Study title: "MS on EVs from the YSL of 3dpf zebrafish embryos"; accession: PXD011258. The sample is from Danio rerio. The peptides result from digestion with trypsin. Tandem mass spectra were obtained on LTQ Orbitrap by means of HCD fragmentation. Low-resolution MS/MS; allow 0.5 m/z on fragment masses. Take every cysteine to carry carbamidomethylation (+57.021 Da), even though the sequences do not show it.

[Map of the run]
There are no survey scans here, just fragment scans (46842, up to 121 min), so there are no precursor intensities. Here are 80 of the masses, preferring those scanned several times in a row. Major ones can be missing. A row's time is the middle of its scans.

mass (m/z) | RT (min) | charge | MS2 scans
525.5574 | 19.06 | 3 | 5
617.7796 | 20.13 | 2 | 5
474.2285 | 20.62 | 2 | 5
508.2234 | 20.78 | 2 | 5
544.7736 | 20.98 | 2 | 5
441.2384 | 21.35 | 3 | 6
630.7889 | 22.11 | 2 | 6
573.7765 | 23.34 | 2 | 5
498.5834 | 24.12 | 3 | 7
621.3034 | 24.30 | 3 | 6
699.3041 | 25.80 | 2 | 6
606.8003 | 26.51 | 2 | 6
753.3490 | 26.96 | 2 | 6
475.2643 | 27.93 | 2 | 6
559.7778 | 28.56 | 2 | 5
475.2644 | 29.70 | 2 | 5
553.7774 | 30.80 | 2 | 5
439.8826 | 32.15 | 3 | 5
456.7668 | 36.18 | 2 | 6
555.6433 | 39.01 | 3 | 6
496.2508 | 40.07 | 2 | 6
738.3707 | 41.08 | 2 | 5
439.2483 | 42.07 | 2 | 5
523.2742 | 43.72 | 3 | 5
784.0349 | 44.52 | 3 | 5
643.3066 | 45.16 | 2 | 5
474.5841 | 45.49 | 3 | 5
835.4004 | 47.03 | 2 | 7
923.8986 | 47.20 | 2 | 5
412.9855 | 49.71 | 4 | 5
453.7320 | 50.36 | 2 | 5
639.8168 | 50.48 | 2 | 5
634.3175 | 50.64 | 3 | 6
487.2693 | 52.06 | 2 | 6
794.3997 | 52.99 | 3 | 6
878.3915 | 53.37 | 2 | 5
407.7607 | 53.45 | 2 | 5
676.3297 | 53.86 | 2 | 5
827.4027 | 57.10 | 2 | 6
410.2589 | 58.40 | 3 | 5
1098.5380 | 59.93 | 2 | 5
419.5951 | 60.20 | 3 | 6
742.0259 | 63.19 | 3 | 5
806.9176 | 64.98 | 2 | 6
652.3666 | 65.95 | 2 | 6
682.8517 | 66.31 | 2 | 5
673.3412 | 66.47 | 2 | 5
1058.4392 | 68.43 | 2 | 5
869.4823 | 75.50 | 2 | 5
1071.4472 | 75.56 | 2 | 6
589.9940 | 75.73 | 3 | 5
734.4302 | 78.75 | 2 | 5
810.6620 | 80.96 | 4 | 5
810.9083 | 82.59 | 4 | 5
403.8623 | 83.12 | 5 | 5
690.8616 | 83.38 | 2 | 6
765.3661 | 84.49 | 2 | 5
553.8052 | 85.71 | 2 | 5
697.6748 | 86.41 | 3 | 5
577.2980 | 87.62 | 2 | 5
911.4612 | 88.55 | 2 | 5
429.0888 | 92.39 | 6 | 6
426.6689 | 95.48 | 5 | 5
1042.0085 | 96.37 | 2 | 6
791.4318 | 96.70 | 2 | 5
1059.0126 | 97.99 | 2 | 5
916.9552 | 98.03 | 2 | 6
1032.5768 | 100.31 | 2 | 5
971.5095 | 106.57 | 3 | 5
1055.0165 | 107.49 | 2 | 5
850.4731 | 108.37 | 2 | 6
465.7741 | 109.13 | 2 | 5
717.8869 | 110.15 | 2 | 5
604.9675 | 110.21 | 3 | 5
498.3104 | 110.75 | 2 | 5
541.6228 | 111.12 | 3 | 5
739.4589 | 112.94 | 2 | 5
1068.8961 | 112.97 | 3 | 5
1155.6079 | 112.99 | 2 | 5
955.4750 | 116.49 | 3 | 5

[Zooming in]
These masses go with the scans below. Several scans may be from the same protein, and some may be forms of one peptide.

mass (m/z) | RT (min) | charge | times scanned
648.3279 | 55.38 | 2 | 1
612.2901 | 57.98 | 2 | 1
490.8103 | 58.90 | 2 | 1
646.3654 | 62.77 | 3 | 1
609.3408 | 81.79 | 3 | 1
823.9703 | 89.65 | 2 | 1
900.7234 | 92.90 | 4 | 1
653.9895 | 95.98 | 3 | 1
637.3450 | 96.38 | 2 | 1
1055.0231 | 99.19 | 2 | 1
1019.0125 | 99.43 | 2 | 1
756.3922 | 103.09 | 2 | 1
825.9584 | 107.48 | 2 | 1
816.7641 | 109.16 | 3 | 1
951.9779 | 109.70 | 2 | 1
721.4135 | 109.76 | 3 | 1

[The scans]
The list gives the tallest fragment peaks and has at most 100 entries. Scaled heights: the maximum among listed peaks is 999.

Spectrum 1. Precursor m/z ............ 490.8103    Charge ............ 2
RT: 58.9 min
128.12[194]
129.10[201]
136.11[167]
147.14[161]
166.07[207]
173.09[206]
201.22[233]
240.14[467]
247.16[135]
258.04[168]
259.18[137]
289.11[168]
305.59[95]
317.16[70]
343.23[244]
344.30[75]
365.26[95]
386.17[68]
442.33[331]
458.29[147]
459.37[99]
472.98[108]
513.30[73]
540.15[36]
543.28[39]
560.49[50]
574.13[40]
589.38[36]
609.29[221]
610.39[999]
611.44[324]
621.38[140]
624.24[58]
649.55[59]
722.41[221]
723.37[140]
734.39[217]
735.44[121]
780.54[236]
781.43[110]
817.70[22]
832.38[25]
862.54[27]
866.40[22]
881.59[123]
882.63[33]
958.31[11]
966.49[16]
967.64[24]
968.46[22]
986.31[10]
Marked peaks: y6 610.39, b3-H2O 240.14, y4 442.33, y6 13C 611.44, a4 343.23, y8 780.54, b2 201.22, a2 173.09, y1-H2O 129.10, b3 258.04, y1 147.14, y9 881.59, y8 13C 781.43, y5 513.30, y9 13C 882.63
Best match: VTGIPAPVVK
Reliability: 99%
Alternatives: none in contention
Protein: Titin isoform X1 (ttn.2, A0AC58GHF7)

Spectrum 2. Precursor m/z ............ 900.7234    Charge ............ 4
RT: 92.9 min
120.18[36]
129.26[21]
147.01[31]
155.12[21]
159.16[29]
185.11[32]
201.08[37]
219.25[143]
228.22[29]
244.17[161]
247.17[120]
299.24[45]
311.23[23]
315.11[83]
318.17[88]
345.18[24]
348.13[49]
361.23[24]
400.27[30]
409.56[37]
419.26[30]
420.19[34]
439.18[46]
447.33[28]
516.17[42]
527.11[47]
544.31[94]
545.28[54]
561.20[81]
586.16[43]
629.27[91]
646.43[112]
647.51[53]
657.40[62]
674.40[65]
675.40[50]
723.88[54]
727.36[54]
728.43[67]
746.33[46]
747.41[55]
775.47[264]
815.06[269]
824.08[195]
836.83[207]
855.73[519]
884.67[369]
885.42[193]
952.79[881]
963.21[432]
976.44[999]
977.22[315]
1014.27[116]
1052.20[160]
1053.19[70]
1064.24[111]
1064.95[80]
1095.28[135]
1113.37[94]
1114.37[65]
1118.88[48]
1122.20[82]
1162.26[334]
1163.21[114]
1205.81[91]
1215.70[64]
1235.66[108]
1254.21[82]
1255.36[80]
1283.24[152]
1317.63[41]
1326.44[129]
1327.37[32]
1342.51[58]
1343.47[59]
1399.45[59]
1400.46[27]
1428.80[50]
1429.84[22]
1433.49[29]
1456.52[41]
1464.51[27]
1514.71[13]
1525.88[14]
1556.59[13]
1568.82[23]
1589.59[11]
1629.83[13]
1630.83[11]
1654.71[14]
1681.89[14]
Marked peaks: y29+++ 976.44, y28+++ 952.79, y25+++ 855.73, y18++ 963.21, y26+++ 884.67, y22++ 1162.26, y15++ 815.06, y22+++ 775.47, y24+++ 836.83, y2 244.17, y31+++ 1052.20, a2 219.25, y32+++ 1095.28, y26++ 1326.44, b2 247.17, y30+++ 1014.27, a6 646.43, y20++ 1064.24, b5-NH3 544.31, y23++ 1205.81, b3 318.17, y24++ 1254.21, b5 561.20, b7-NH3 728.43, b6 674.40, y12 1215.70, b6-NH3 657.40, b7-H2O 727.36, y4-H2O 439.18, imm. F 120.18, y1 147.01, a4 419.26, b4 447.33
Best match: VFAENIAGFSGPSPVSDPAKPCRPITVPGPPVNPK
Reliability: 99%
Alternatives: none in contention
Protein: Titin isoform X1 (ttn.2, A0AC58GHF7)

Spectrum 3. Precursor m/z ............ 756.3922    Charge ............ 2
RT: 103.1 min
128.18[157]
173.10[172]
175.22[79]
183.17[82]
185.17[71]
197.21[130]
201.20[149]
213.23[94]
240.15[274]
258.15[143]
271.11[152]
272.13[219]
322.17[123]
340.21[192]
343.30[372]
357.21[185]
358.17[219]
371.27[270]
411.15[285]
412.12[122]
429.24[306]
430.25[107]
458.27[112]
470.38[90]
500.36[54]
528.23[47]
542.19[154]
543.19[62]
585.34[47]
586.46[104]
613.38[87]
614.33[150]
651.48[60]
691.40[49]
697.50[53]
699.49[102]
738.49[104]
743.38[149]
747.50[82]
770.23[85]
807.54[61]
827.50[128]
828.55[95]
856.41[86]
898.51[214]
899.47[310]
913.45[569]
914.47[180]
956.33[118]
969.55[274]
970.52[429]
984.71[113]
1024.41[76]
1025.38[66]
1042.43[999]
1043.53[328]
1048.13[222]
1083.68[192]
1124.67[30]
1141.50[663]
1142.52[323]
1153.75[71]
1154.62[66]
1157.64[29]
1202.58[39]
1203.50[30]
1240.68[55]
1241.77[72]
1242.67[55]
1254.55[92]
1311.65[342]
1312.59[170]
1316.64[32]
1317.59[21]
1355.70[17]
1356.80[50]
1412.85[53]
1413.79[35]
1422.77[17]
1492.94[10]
Marked peaks: y8 1042.43, y9 1141.50, y7 913.45, a4 343.30, y11 1311.65, y8 13C 1043.53, y9 13C 1142.52, b3-H2O 240.15, b4 371.27, b9 898.51, y7 13C 914.47, a2 173.10, y11 13C 1312.59, y4 614.33, b2 201.20, y5 743.38, b3 258.15, y2 322.17, y10 1254.55, b5 470.38, y6 856.41, parent-H2O++ 747.50, b2-H2O 183.17, y1 175.22, y8-H2O 1024.41, y12 1412.85, y12 13C 1413.79, y9-NH3 1124.67
Best match: VTGLVEGLEYEFR
Reliability: 99%
Alternatives: none in contention
Protein: Titin isoform X1 (ttn.2, A0AC58GHF7)

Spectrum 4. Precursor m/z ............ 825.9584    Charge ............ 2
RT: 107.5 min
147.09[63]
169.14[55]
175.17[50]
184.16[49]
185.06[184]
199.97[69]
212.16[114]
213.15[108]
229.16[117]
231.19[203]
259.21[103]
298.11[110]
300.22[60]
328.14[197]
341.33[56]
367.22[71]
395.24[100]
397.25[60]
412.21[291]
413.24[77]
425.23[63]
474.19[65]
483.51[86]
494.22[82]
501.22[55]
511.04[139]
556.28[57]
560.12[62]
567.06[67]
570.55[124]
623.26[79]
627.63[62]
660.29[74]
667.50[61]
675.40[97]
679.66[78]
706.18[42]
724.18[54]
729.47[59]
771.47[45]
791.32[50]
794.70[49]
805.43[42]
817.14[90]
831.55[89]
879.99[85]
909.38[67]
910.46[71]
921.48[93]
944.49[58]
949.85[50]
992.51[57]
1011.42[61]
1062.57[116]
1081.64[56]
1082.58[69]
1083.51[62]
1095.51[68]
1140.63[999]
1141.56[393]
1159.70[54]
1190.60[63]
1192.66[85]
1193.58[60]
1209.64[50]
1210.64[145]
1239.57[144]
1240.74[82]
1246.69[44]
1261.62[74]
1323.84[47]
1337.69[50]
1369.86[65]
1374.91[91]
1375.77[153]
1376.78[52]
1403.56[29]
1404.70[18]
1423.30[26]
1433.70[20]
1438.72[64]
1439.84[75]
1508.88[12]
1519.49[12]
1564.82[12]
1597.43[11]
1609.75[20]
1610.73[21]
Marked peaks: y10 1140.63, y10 13C 1141.56, b4 412.21, y11 1239.57, b5 511.04, b10 1062.57, b2 212.16, b4-NH3 395.24, a9 921.48, parent-H2O++ 817.14, y7 831.55, b5-NH3 494.22, y11 13C 1240.74, b4 13C 413.24, y13 1439.84, y4 474.19, y8 944.49, b11-H2O 1159.70, y1 175.17, a2 184.16
Best match: NPAEVPVIELDISVR
Reliability: 99%
Alternatives: none in contention
Protein: Titin isoform X1 (ttn.2, A0AC58GHF7)

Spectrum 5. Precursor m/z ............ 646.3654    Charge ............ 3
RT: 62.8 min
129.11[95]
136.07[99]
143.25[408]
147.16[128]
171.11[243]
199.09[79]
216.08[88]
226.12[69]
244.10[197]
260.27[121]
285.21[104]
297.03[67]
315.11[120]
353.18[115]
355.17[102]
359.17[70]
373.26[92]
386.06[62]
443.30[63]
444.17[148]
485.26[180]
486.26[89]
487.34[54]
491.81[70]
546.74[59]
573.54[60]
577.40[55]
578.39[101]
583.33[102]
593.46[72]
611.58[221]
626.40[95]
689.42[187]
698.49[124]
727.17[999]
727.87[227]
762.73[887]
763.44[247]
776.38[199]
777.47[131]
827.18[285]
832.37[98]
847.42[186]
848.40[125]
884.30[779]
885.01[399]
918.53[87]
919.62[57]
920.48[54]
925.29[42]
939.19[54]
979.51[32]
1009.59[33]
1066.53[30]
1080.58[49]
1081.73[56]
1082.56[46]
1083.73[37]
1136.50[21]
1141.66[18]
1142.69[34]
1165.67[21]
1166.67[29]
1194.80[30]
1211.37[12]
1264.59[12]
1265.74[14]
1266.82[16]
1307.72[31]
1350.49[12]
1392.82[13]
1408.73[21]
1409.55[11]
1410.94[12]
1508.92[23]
Marked peaks: y15++ 727.17, y16++ 762.73, y18++ 884.30, a2 143.25, y17++ 827.18, b2 171.11, y14-H2O++ 689.42, b5 485.26, y1 147.16, y14++ 698.49, y2 260.27, b3 285.21, y1-H2O 129.11, y6 626.40, y3 359.17, y11 1081.73, y11 13C 1082.56
Best match: AVNEAGASRPSVTAGPIVIK
Reliability: 99%
Alternatives: none in contention
Protein: Titin isoform X1 (ttn.2, A0AC58GHF7)

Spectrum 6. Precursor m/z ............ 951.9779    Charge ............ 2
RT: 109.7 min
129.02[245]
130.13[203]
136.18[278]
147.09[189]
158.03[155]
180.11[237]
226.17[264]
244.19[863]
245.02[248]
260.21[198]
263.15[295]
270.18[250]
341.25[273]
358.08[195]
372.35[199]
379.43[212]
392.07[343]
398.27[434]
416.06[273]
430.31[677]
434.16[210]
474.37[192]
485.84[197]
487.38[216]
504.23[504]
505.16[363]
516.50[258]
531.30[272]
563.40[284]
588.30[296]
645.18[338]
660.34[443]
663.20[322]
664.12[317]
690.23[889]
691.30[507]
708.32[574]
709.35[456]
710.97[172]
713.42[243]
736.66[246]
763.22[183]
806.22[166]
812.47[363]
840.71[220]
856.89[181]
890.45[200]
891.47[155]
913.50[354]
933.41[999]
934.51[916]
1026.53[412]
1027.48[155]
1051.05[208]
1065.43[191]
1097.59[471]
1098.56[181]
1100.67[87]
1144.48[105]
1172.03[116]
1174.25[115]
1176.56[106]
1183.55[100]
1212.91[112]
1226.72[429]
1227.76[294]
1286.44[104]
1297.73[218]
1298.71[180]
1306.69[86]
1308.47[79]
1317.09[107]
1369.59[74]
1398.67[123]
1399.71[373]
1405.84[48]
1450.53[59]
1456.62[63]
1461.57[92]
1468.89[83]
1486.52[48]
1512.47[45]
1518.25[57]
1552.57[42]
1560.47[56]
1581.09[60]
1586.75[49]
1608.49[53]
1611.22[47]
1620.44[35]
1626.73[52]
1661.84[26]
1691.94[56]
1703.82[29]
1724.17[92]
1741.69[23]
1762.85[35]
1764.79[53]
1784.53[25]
Marked peaks: y2 244.19, y10 1097.59, y4 398.27, y11 1226.72, y9 1026.53, y7 812.47, y8 913.50, b3 392.07, b5-H2O 588.30, b2 263.15, y11 13C 1227.76, y3 341.25, y2-H2O 226.17, y6 713.42, y12 1297.73, b4-H2O 487.38, y1 147.09, y10 13C 1098.56, y12 13C 1298.71, y9 13C 1027.48, y13 1398.67
Best match: FDEITAEAITVEWGPPK
Reliability: 99%
Alternatives: none in contention
Protein: Titin isoform X1 (ttn.2, A0AC58GHF7)

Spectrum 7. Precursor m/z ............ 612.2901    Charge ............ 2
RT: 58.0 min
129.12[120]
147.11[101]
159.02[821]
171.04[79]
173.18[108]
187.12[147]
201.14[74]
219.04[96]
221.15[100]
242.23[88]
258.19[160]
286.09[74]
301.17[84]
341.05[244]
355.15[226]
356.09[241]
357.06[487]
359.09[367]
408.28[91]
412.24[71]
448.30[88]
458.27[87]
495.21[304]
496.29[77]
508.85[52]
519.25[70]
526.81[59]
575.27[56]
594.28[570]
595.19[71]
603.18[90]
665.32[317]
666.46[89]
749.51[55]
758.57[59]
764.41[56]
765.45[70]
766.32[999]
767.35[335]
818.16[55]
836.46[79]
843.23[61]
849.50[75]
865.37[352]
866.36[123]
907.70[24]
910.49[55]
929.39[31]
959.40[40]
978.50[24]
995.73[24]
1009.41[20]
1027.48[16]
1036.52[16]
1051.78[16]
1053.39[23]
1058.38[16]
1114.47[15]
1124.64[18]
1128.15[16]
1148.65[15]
Marked peaks: y7 766.32, imm. W 159.02, y5 594.28, b3 359.09, y8 865.37, y7 13C 767.35, y6 665.32, y4 495.21, b3-H2O 341.05, y8 13C 866.36, y1-H2O 129.12, b2 173.18, y1 147.11, y3 408.28, parent-H2O++ 603.18, y6 13C 666.46, b4 458.27, y4 13C 496.29, y5 13C 595.19, b9-NH3 959.40
Best match: GDWVTAVSCTK
Reliability: 99%
Alternatives: none in contention
Protein: Titin isoform X1 (ttn.2, A0AC58GHF7)

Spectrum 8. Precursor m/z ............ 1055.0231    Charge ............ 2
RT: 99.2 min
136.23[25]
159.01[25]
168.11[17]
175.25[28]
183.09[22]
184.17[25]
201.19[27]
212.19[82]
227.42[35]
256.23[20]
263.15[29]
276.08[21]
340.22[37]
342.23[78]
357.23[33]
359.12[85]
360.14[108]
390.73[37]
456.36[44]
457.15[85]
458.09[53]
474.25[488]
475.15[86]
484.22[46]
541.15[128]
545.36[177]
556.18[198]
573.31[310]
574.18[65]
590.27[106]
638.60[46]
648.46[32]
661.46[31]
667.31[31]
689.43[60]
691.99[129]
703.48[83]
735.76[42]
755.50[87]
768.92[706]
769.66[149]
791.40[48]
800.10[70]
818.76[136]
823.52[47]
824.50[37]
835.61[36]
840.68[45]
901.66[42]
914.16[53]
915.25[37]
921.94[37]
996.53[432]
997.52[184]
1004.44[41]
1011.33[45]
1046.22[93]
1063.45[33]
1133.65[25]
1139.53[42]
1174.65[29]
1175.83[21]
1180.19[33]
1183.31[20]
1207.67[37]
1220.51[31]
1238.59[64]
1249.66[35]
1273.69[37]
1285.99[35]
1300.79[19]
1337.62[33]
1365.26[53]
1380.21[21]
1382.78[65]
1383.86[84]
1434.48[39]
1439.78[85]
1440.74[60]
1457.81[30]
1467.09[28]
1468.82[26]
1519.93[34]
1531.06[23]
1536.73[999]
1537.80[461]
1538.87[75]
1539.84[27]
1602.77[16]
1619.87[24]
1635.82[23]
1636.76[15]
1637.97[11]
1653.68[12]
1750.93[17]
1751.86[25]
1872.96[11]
Marked peaks: y14 1536.73, y14++ 768.92, b4 474.25, y14 13C 1537.80, y9 996.53, b5 573.31, b5-NH3 556.18, y9 13C 997.52, a5 545.36, y15++ 818.76, y12++ 691.99, y5 590.27, parent-H2O++ 1046.22, b4 13C 475.15, y13 1439.78, b4-NH3 457.15, b3 359.12, y6 703.48, b2 212.19, b3-NH3 342.23, b5 13C 574.18, y12 1382.78, y13 13C 1440.74, b4-H2O 456.36, y3-H2O 357.23, y1 175.25, a2 184.17, y15 1635.82, y2 276.08, y16 1750.93, b15-H2O 1602.77, y15 13C 1636.76
Best match: NPFDVPGPCEPPVITNVTR
Reliability: 99%
Alternatives: none in contention
Protein: Titin isoform X1 (ttn.2, A0AC58GHF7)

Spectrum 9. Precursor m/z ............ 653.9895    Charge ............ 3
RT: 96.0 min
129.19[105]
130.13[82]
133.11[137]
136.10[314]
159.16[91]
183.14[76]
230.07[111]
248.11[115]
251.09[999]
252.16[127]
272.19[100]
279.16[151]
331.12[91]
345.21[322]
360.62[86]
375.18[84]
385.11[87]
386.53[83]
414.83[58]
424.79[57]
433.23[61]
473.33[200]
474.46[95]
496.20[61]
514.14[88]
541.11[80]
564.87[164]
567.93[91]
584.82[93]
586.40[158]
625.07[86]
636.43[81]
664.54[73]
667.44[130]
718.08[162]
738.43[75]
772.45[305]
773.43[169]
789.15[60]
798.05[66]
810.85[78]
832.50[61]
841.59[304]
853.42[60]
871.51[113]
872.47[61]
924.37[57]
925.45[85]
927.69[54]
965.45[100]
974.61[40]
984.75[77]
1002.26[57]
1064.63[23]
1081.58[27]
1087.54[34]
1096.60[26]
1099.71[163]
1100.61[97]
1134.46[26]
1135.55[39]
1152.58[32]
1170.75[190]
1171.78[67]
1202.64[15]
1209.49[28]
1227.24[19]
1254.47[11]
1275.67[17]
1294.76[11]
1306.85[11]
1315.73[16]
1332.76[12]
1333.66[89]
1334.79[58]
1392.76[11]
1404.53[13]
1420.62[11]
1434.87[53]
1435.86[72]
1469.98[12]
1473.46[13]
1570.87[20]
Marked peaks: a2 251.09, y3 345.21, imm. Y 136.10, y6 772.45, y14++ 841.59, y4 473.33, y10 1170.75, y6 13C 773.43, y9 1099.71, y12++ 718.08, y5 586.40, b2 279.16, y11++ 667.44, y2 248.11, y7 871.51, y2-H2O 230.07, y1-H2O 129.19, y9 13C 1100.61, imm. W 159.16, y11 1333.66, y8 984.75, y10 13C 1171.78, y13++ 798.05, y7 13C 872.47, y14-H2O++ 832.50, y13-H2O++ 789.15, y11 13C 1334.79, y12 1434.87, y9-H2O 1081.58
Best match: DYSCTYADLVWIKPTK
Reliability: 99%
Alternatives: none in contention
Protein: Titin isoform X1 (ttn.2, A0AC58GHF7)

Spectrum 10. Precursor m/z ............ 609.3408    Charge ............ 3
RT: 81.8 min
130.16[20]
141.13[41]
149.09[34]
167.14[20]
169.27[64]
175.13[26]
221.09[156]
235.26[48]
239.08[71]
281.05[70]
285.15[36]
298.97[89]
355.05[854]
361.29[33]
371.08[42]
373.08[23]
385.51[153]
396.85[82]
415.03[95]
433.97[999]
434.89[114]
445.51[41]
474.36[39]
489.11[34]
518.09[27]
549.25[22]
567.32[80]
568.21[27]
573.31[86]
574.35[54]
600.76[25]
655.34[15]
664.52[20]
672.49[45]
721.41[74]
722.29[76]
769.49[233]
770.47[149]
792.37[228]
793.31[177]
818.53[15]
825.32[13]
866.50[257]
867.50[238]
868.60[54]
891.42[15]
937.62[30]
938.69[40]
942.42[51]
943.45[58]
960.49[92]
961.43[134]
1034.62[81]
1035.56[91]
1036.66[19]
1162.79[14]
Marked peaks: y8++ 433.97, y8 866.50, y7 769.49, b8 792.37, y7++ 385.51, y7 13C 770.47, b10 960.49, y5 573.31, b8++ 396.85, y10 1034.62, b5 567.32, b7 721.41, b10-NH3 943.45, b10-H2O 942.42, y6 672.49, y4 474.36, b7++ 361.29, y9 937.62, b5 13C 568.21, y10++ 518.09, y1 175.13, b5-H2O 549.25, y12 1162.79
Best match: HPFNAPGAPAPPVVVSIR
Reliability: 99%
Alternatives: none in contention
Protein: Titin isoform X1 (ttn.2, A0AC58GHF7)

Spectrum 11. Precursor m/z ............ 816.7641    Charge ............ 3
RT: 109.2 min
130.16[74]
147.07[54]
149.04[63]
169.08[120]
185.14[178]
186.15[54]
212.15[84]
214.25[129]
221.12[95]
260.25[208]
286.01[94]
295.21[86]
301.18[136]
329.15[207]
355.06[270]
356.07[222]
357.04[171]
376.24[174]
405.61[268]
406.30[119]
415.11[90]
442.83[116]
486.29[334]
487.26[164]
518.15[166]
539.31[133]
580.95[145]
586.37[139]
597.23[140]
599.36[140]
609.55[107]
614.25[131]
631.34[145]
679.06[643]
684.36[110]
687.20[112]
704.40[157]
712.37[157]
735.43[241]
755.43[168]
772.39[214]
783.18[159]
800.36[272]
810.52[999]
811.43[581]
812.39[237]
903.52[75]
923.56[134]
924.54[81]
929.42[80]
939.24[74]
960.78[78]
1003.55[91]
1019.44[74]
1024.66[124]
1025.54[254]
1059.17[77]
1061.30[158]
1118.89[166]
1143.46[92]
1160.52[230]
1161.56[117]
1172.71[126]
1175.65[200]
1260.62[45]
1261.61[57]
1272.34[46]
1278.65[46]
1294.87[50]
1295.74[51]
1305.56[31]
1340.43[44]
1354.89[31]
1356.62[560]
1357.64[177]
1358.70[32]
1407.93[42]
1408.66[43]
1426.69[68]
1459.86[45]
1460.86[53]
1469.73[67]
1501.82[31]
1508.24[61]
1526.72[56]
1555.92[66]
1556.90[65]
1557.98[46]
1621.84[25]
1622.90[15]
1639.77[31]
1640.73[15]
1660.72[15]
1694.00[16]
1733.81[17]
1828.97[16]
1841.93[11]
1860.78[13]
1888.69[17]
Marked peaks: y7 810.52, y7 13C 811.43, y4 486.29, y18++ 1025.54, b11-H2O 1160.52, y2 260.25, b3 329.15, b11-H2O++ 580.95, y5 599.36, y10++ 586.37, a3 301.18, y8 923.56, b10++ 539.31, b2 214.25, y9 1024.66, b11-H2O 13C 1161.56, y8 13C 924.54, y17++ 960.78, y16++ 903.52, y1-NH3 130.16, y14 1555.92, y14 13C 1556.90, y1 147.07, b12-NH3 1260.62, b15-NH3 1621.84, b15-NH3 13C 1622.90
Best match: VNDAENLHPSTVFTIPNLPELK
Reliability: 99%
Alternatives: none in contention
Protein: Titin isoform X1 (ttn.2, A0AC58GHF7)

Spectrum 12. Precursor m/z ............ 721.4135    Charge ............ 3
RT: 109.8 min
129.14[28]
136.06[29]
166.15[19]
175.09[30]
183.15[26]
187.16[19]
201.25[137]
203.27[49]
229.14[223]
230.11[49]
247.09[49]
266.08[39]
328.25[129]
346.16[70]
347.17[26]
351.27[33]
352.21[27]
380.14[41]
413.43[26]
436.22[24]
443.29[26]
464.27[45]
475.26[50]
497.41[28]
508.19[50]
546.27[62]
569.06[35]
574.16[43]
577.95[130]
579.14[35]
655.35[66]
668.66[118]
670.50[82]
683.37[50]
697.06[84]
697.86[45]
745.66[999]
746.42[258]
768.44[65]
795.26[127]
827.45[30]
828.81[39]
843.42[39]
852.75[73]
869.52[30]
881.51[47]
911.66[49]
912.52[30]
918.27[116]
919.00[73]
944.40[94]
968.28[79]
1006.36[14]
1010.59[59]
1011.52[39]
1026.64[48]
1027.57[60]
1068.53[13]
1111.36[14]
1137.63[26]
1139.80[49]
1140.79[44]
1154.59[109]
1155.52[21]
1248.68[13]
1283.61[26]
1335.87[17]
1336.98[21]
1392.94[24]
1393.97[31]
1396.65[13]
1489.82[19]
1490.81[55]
Marked peaks: y14++ 745.66, b2 229.14, a2 201.25, b3 328.25, y15++ 795.26, y12++ 668.66, y17++ 918.27, b18++ 944.40, y13++ 697.06, y6 670.50, y16++ 852.75, b6-H2O 655.35, y10 1139.80, y8 911.66, y9 1026.64, y10 13C 1140.79, b5 574.16, y1 175.09, y8 13C 912.52, b8 827.45, y13 1392.94, y14 1489.82, y12 1335.87
Best match: VEVMDVPGPVLDLKPVVVTR
Reliability: 99%
Alternatives: none in contention
Protein: Titin isoform X1 (ttn.2, A0AC58GHF7)

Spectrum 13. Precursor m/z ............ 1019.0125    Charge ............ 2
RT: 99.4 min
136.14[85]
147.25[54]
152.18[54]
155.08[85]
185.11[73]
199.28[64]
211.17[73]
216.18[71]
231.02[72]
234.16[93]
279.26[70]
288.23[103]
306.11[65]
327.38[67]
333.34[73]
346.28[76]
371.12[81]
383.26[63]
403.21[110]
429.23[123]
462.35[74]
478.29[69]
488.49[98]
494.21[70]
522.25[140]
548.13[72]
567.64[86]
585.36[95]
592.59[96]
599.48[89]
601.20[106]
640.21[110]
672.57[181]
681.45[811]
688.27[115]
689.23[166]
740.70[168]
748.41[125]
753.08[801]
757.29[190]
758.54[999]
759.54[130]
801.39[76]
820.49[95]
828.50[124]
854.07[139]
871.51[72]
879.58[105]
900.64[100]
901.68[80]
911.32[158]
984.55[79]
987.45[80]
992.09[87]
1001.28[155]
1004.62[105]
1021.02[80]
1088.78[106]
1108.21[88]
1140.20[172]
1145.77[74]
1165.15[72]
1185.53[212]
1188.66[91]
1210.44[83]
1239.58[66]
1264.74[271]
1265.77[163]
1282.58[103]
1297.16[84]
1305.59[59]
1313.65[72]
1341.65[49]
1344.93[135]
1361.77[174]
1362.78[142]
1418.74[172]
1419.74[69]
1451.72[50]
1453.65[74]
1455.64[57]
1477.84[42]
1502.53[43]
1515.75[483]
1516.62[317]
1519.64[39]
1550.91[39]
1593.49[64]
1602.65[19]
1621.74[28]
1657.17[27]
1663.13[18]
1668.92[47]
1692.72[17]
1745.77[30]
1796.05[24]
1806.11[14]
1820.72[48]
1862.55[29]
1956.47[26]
Marked peaks: y14++ 758.54, y12++ 681.45, y14 1515.75, y14 13C 1516.62, y11 1264.74, y12-H2O++ 672.57, y12 1361.77, y13 1418.74, y11 13C 1265.77, y17++ 911.32, y12 13C 1362.78, b5 522.25, y16-H2O++ 828.50, b4-H2O 403.21, b6-H2O 601.20, y9 1004.62, y2 234.16, imm. Y 136.14, b3-H2O 346.28, y4 462.35, y3 333.34, y2-H2O 216.18, a5 494.21, y13 13C 1419.74, y1 147.25
Best match: DTFGTPGPPYNLTITEVSK
Reliability: 99%
Alternatives: none in contention
Protein: Titin isoform X1 (ttn.2, A0AC58GHF7)

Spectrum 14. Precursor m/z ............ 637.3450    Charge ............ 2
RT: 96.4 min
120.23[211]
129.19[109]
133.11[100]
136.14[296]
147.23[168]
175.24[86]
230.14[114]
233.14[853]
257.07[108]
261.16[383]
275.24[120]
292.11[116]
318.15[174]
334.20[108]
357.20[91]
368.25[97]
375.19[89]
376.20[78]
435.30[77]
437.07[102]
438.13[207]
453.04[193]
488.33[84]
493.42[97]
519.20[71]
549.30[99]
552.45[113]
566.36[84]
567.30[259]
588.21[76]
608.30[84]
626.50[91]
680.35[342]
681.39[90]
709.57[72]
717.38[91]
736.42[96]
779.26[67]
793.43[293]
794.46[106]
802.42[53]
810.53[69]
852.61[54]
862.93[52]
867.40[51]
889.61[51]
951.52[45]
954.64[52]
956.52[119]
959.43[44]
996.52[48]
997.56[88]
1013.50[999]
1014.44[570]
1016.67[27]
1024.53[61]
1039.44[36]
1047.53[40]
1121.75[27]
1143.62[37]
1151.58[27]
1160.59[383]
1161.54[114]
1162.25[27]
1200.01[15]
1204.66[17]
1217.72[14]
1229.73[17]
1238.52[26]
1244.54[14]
Marked peaks: y8 1013.50, a2 233.14, y8 13C 1014.44, b2 261.16, y9 1160.59, y5 680.35, imm. Y 136.14, y6 793.43, y4 567.30, y3 438.13, b3 318.15, y1 147.23, y2 275.24, y7 956.52, y9 13C 1161.54, y2-H2O 257.07, y6 13C 794.46, y4-H2O 549.30, y5 13C 681.39, a5 566.36, y8-NH3 996.52, y9-NH3 1143.62
Best match: IFGYLLEYQK
Reliability: 50%
Alternatives: IFGYLIEYQK, probability 50%
The I/L forms fit the peaks equally well.
Protein: Titin isoform X1 (ttn.2, A0AC58GHF7)

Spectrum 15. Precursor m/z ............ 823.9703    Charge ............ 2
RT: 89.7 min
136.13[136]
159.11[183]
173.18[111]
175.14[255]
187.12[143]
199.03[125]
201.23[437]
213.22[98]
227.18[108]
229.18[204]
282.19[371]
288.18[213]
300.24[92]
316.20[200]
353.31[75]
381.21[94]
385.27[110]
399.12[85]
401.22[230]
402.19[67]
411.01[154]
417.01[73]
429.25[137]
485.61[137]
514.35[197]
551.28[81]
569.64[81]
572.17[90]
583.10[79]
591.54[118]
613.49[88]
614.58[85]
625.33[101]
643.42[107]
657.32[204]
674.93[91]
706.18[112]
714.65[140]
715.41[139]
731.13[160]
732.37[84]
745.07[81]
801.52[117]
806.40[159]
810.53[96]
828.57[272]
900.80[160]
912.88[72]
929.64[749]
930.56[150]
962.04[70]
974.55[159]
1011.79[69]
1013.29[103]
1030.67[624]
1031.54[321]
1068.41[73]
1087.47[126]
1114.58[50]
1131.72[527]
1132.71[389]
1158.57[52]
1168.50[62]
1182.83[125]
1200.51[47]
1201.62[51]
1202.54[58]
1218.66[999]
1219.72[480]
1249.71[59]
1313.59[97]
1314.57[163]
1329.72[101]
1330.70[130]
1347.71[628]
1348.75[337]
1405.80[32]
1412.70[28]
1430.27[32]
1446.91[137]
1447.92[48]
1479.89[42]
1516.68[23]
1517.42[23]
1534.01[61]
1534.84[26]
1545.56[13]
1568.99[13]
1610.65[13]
Marked peaks: y11 1218.66, y8 929.64, y12 1347.71, y9 1030.67, y10 1131.72, y11 13C 1219.72, b2 201.23, y10 13C 1132.71, b3-H2O 282.19, y12 13C 1348.75, y9 13C 1031.54, y7 828.57, y1 175.14, y3 or a4 401.22, y2 288.18, y4 514.35, y8 13C 930.56, y6 714.65, y13 1446.91, b4 429.25, y12-NH3 1330.70, a2 173.18, y12-H2O 1329.72, y7-H2O 810.53, b3 300.24, y5 613.49, y14 1534.01, y11-NH3 1201.62, y10-NH3 1114.58, y13 13C 1447.92, y14 13C 1534.84
Best match: ISVESTTTNTVLLIR
Reliability: 99%
Alternatives: none in contention
Protein: Titin isoform X1 (ttn.2, A0AC58GHF7)

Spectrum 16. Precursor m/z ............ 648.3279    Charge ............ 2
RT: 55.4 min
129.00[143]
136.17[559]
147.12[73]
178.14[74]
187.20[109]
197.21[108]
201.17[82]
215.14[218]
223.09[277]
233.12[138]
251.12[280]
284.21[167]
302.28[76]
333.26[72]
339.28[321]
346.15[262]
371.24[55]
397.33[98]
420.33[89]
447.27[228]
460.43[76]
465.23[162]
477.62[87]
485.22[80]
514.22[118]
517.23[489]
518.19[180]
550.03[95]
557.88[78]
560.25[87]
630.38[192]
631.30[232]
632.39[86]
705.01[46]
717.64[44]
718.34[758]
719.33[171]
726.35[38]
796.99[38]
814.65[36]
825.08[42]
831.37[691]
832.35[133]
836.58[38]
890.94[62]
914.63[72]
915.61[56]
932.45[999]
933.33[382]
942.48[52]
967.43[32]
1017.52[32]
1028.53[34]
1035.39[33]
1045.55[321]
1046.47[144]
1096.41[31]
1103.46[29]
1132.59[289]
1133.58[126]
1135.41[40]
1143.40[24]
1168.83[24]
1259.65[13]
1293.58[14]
Marked peaks: y9 932.45, y7 718.34, y8 831.37, y5 517.23, y9 13C 933.33, y10 1045.55, y11 1132.59, b2 251.12, a2 223.09, b3-H2O 346.15, y6 631.30, b4-H2O 447.27, y5 13C 518.19, y7 13C 719.33, b4 465.23, y10 13C 1046.47, b2-H2O 233.12, y8 13C 832.35, y11 13C 1133.58, y4 420.33, b5-H2O 560.25, y6 13C 632.39, y11-H2O++ 557.88, y1 147.12, y3 333.26, y10-NH3 1028.53
Best match: YSLTLSNPSGEK
Reliability: 99%
Alternatives: none in contention
Protein: Titin isoform X1 (ttn.2, A0AC58GHF7)

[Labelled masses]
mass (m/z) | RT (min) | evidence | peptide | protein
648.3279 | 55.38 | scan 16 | YSLTLSNPSGEK | ttn.2
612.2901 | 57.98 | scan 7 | GDWVTAVSCTK | ttn.2
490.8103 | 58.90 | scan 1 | VTGIPAPVVK | ttn.2
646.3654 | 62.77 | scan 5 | AVNEAGASRPSVTAGPIVIK | ttn.2
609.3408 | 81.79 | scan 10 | HPFNAPGAPAPPVVVSIR | ttn.2
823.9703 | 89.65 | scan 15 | ISVESTTTNTVLLIR | ttn.2
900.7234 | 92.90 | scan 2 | VFAENIAGFSGPSPVSDPAKPCRPITVPGPPVNPK | ttn.2
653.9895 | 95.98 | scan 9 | DYSCTYADLVWIKPTK | ttn.2
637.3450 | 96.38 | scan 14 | IFGYLLEYQK (I or L uncertain) | ttn.2
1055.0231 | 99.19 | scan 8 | NPFDVPGPCEPPVITNVTR | ttn.2
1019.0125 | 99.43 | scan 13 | DTFGTPGPPYNLTITEVSK | ttn.2
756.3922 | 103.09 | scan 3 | VTGLVEGLEYEFR | ttn.2
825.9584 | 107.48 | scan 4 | NPAEVPVIELDISVR | ttn.2
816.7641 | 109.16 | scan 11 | VNDAENLHPSTVFTIPNLPELK | ttn.2
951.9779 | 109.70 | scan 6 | FDEITAEAITVEWGPPK | ttn.2
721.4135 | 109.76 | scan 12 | VEVMDVPGPVLDLKPVVVTR | ttn.2

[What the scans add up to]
- Scans 1, 2, 3, 4, 5, 6, 7, 8, 9, 10, 11, 12, 13, 14, 15 and 16: 16 peptides of Titin isoform X1 (ttn.2, A0AC58GHF7). These scans cover residues 127-136, 12817-12835, 13790-13804, 13884-13903, 14450-14471, 14789-14808, 15841-15850, 16474-16508, 16511-16526, 17374-17385, 17735-17745, 18182-18200, 18728-18742, 18784-18800, 18870-18887 and 18936-18948 of its 31820 residues.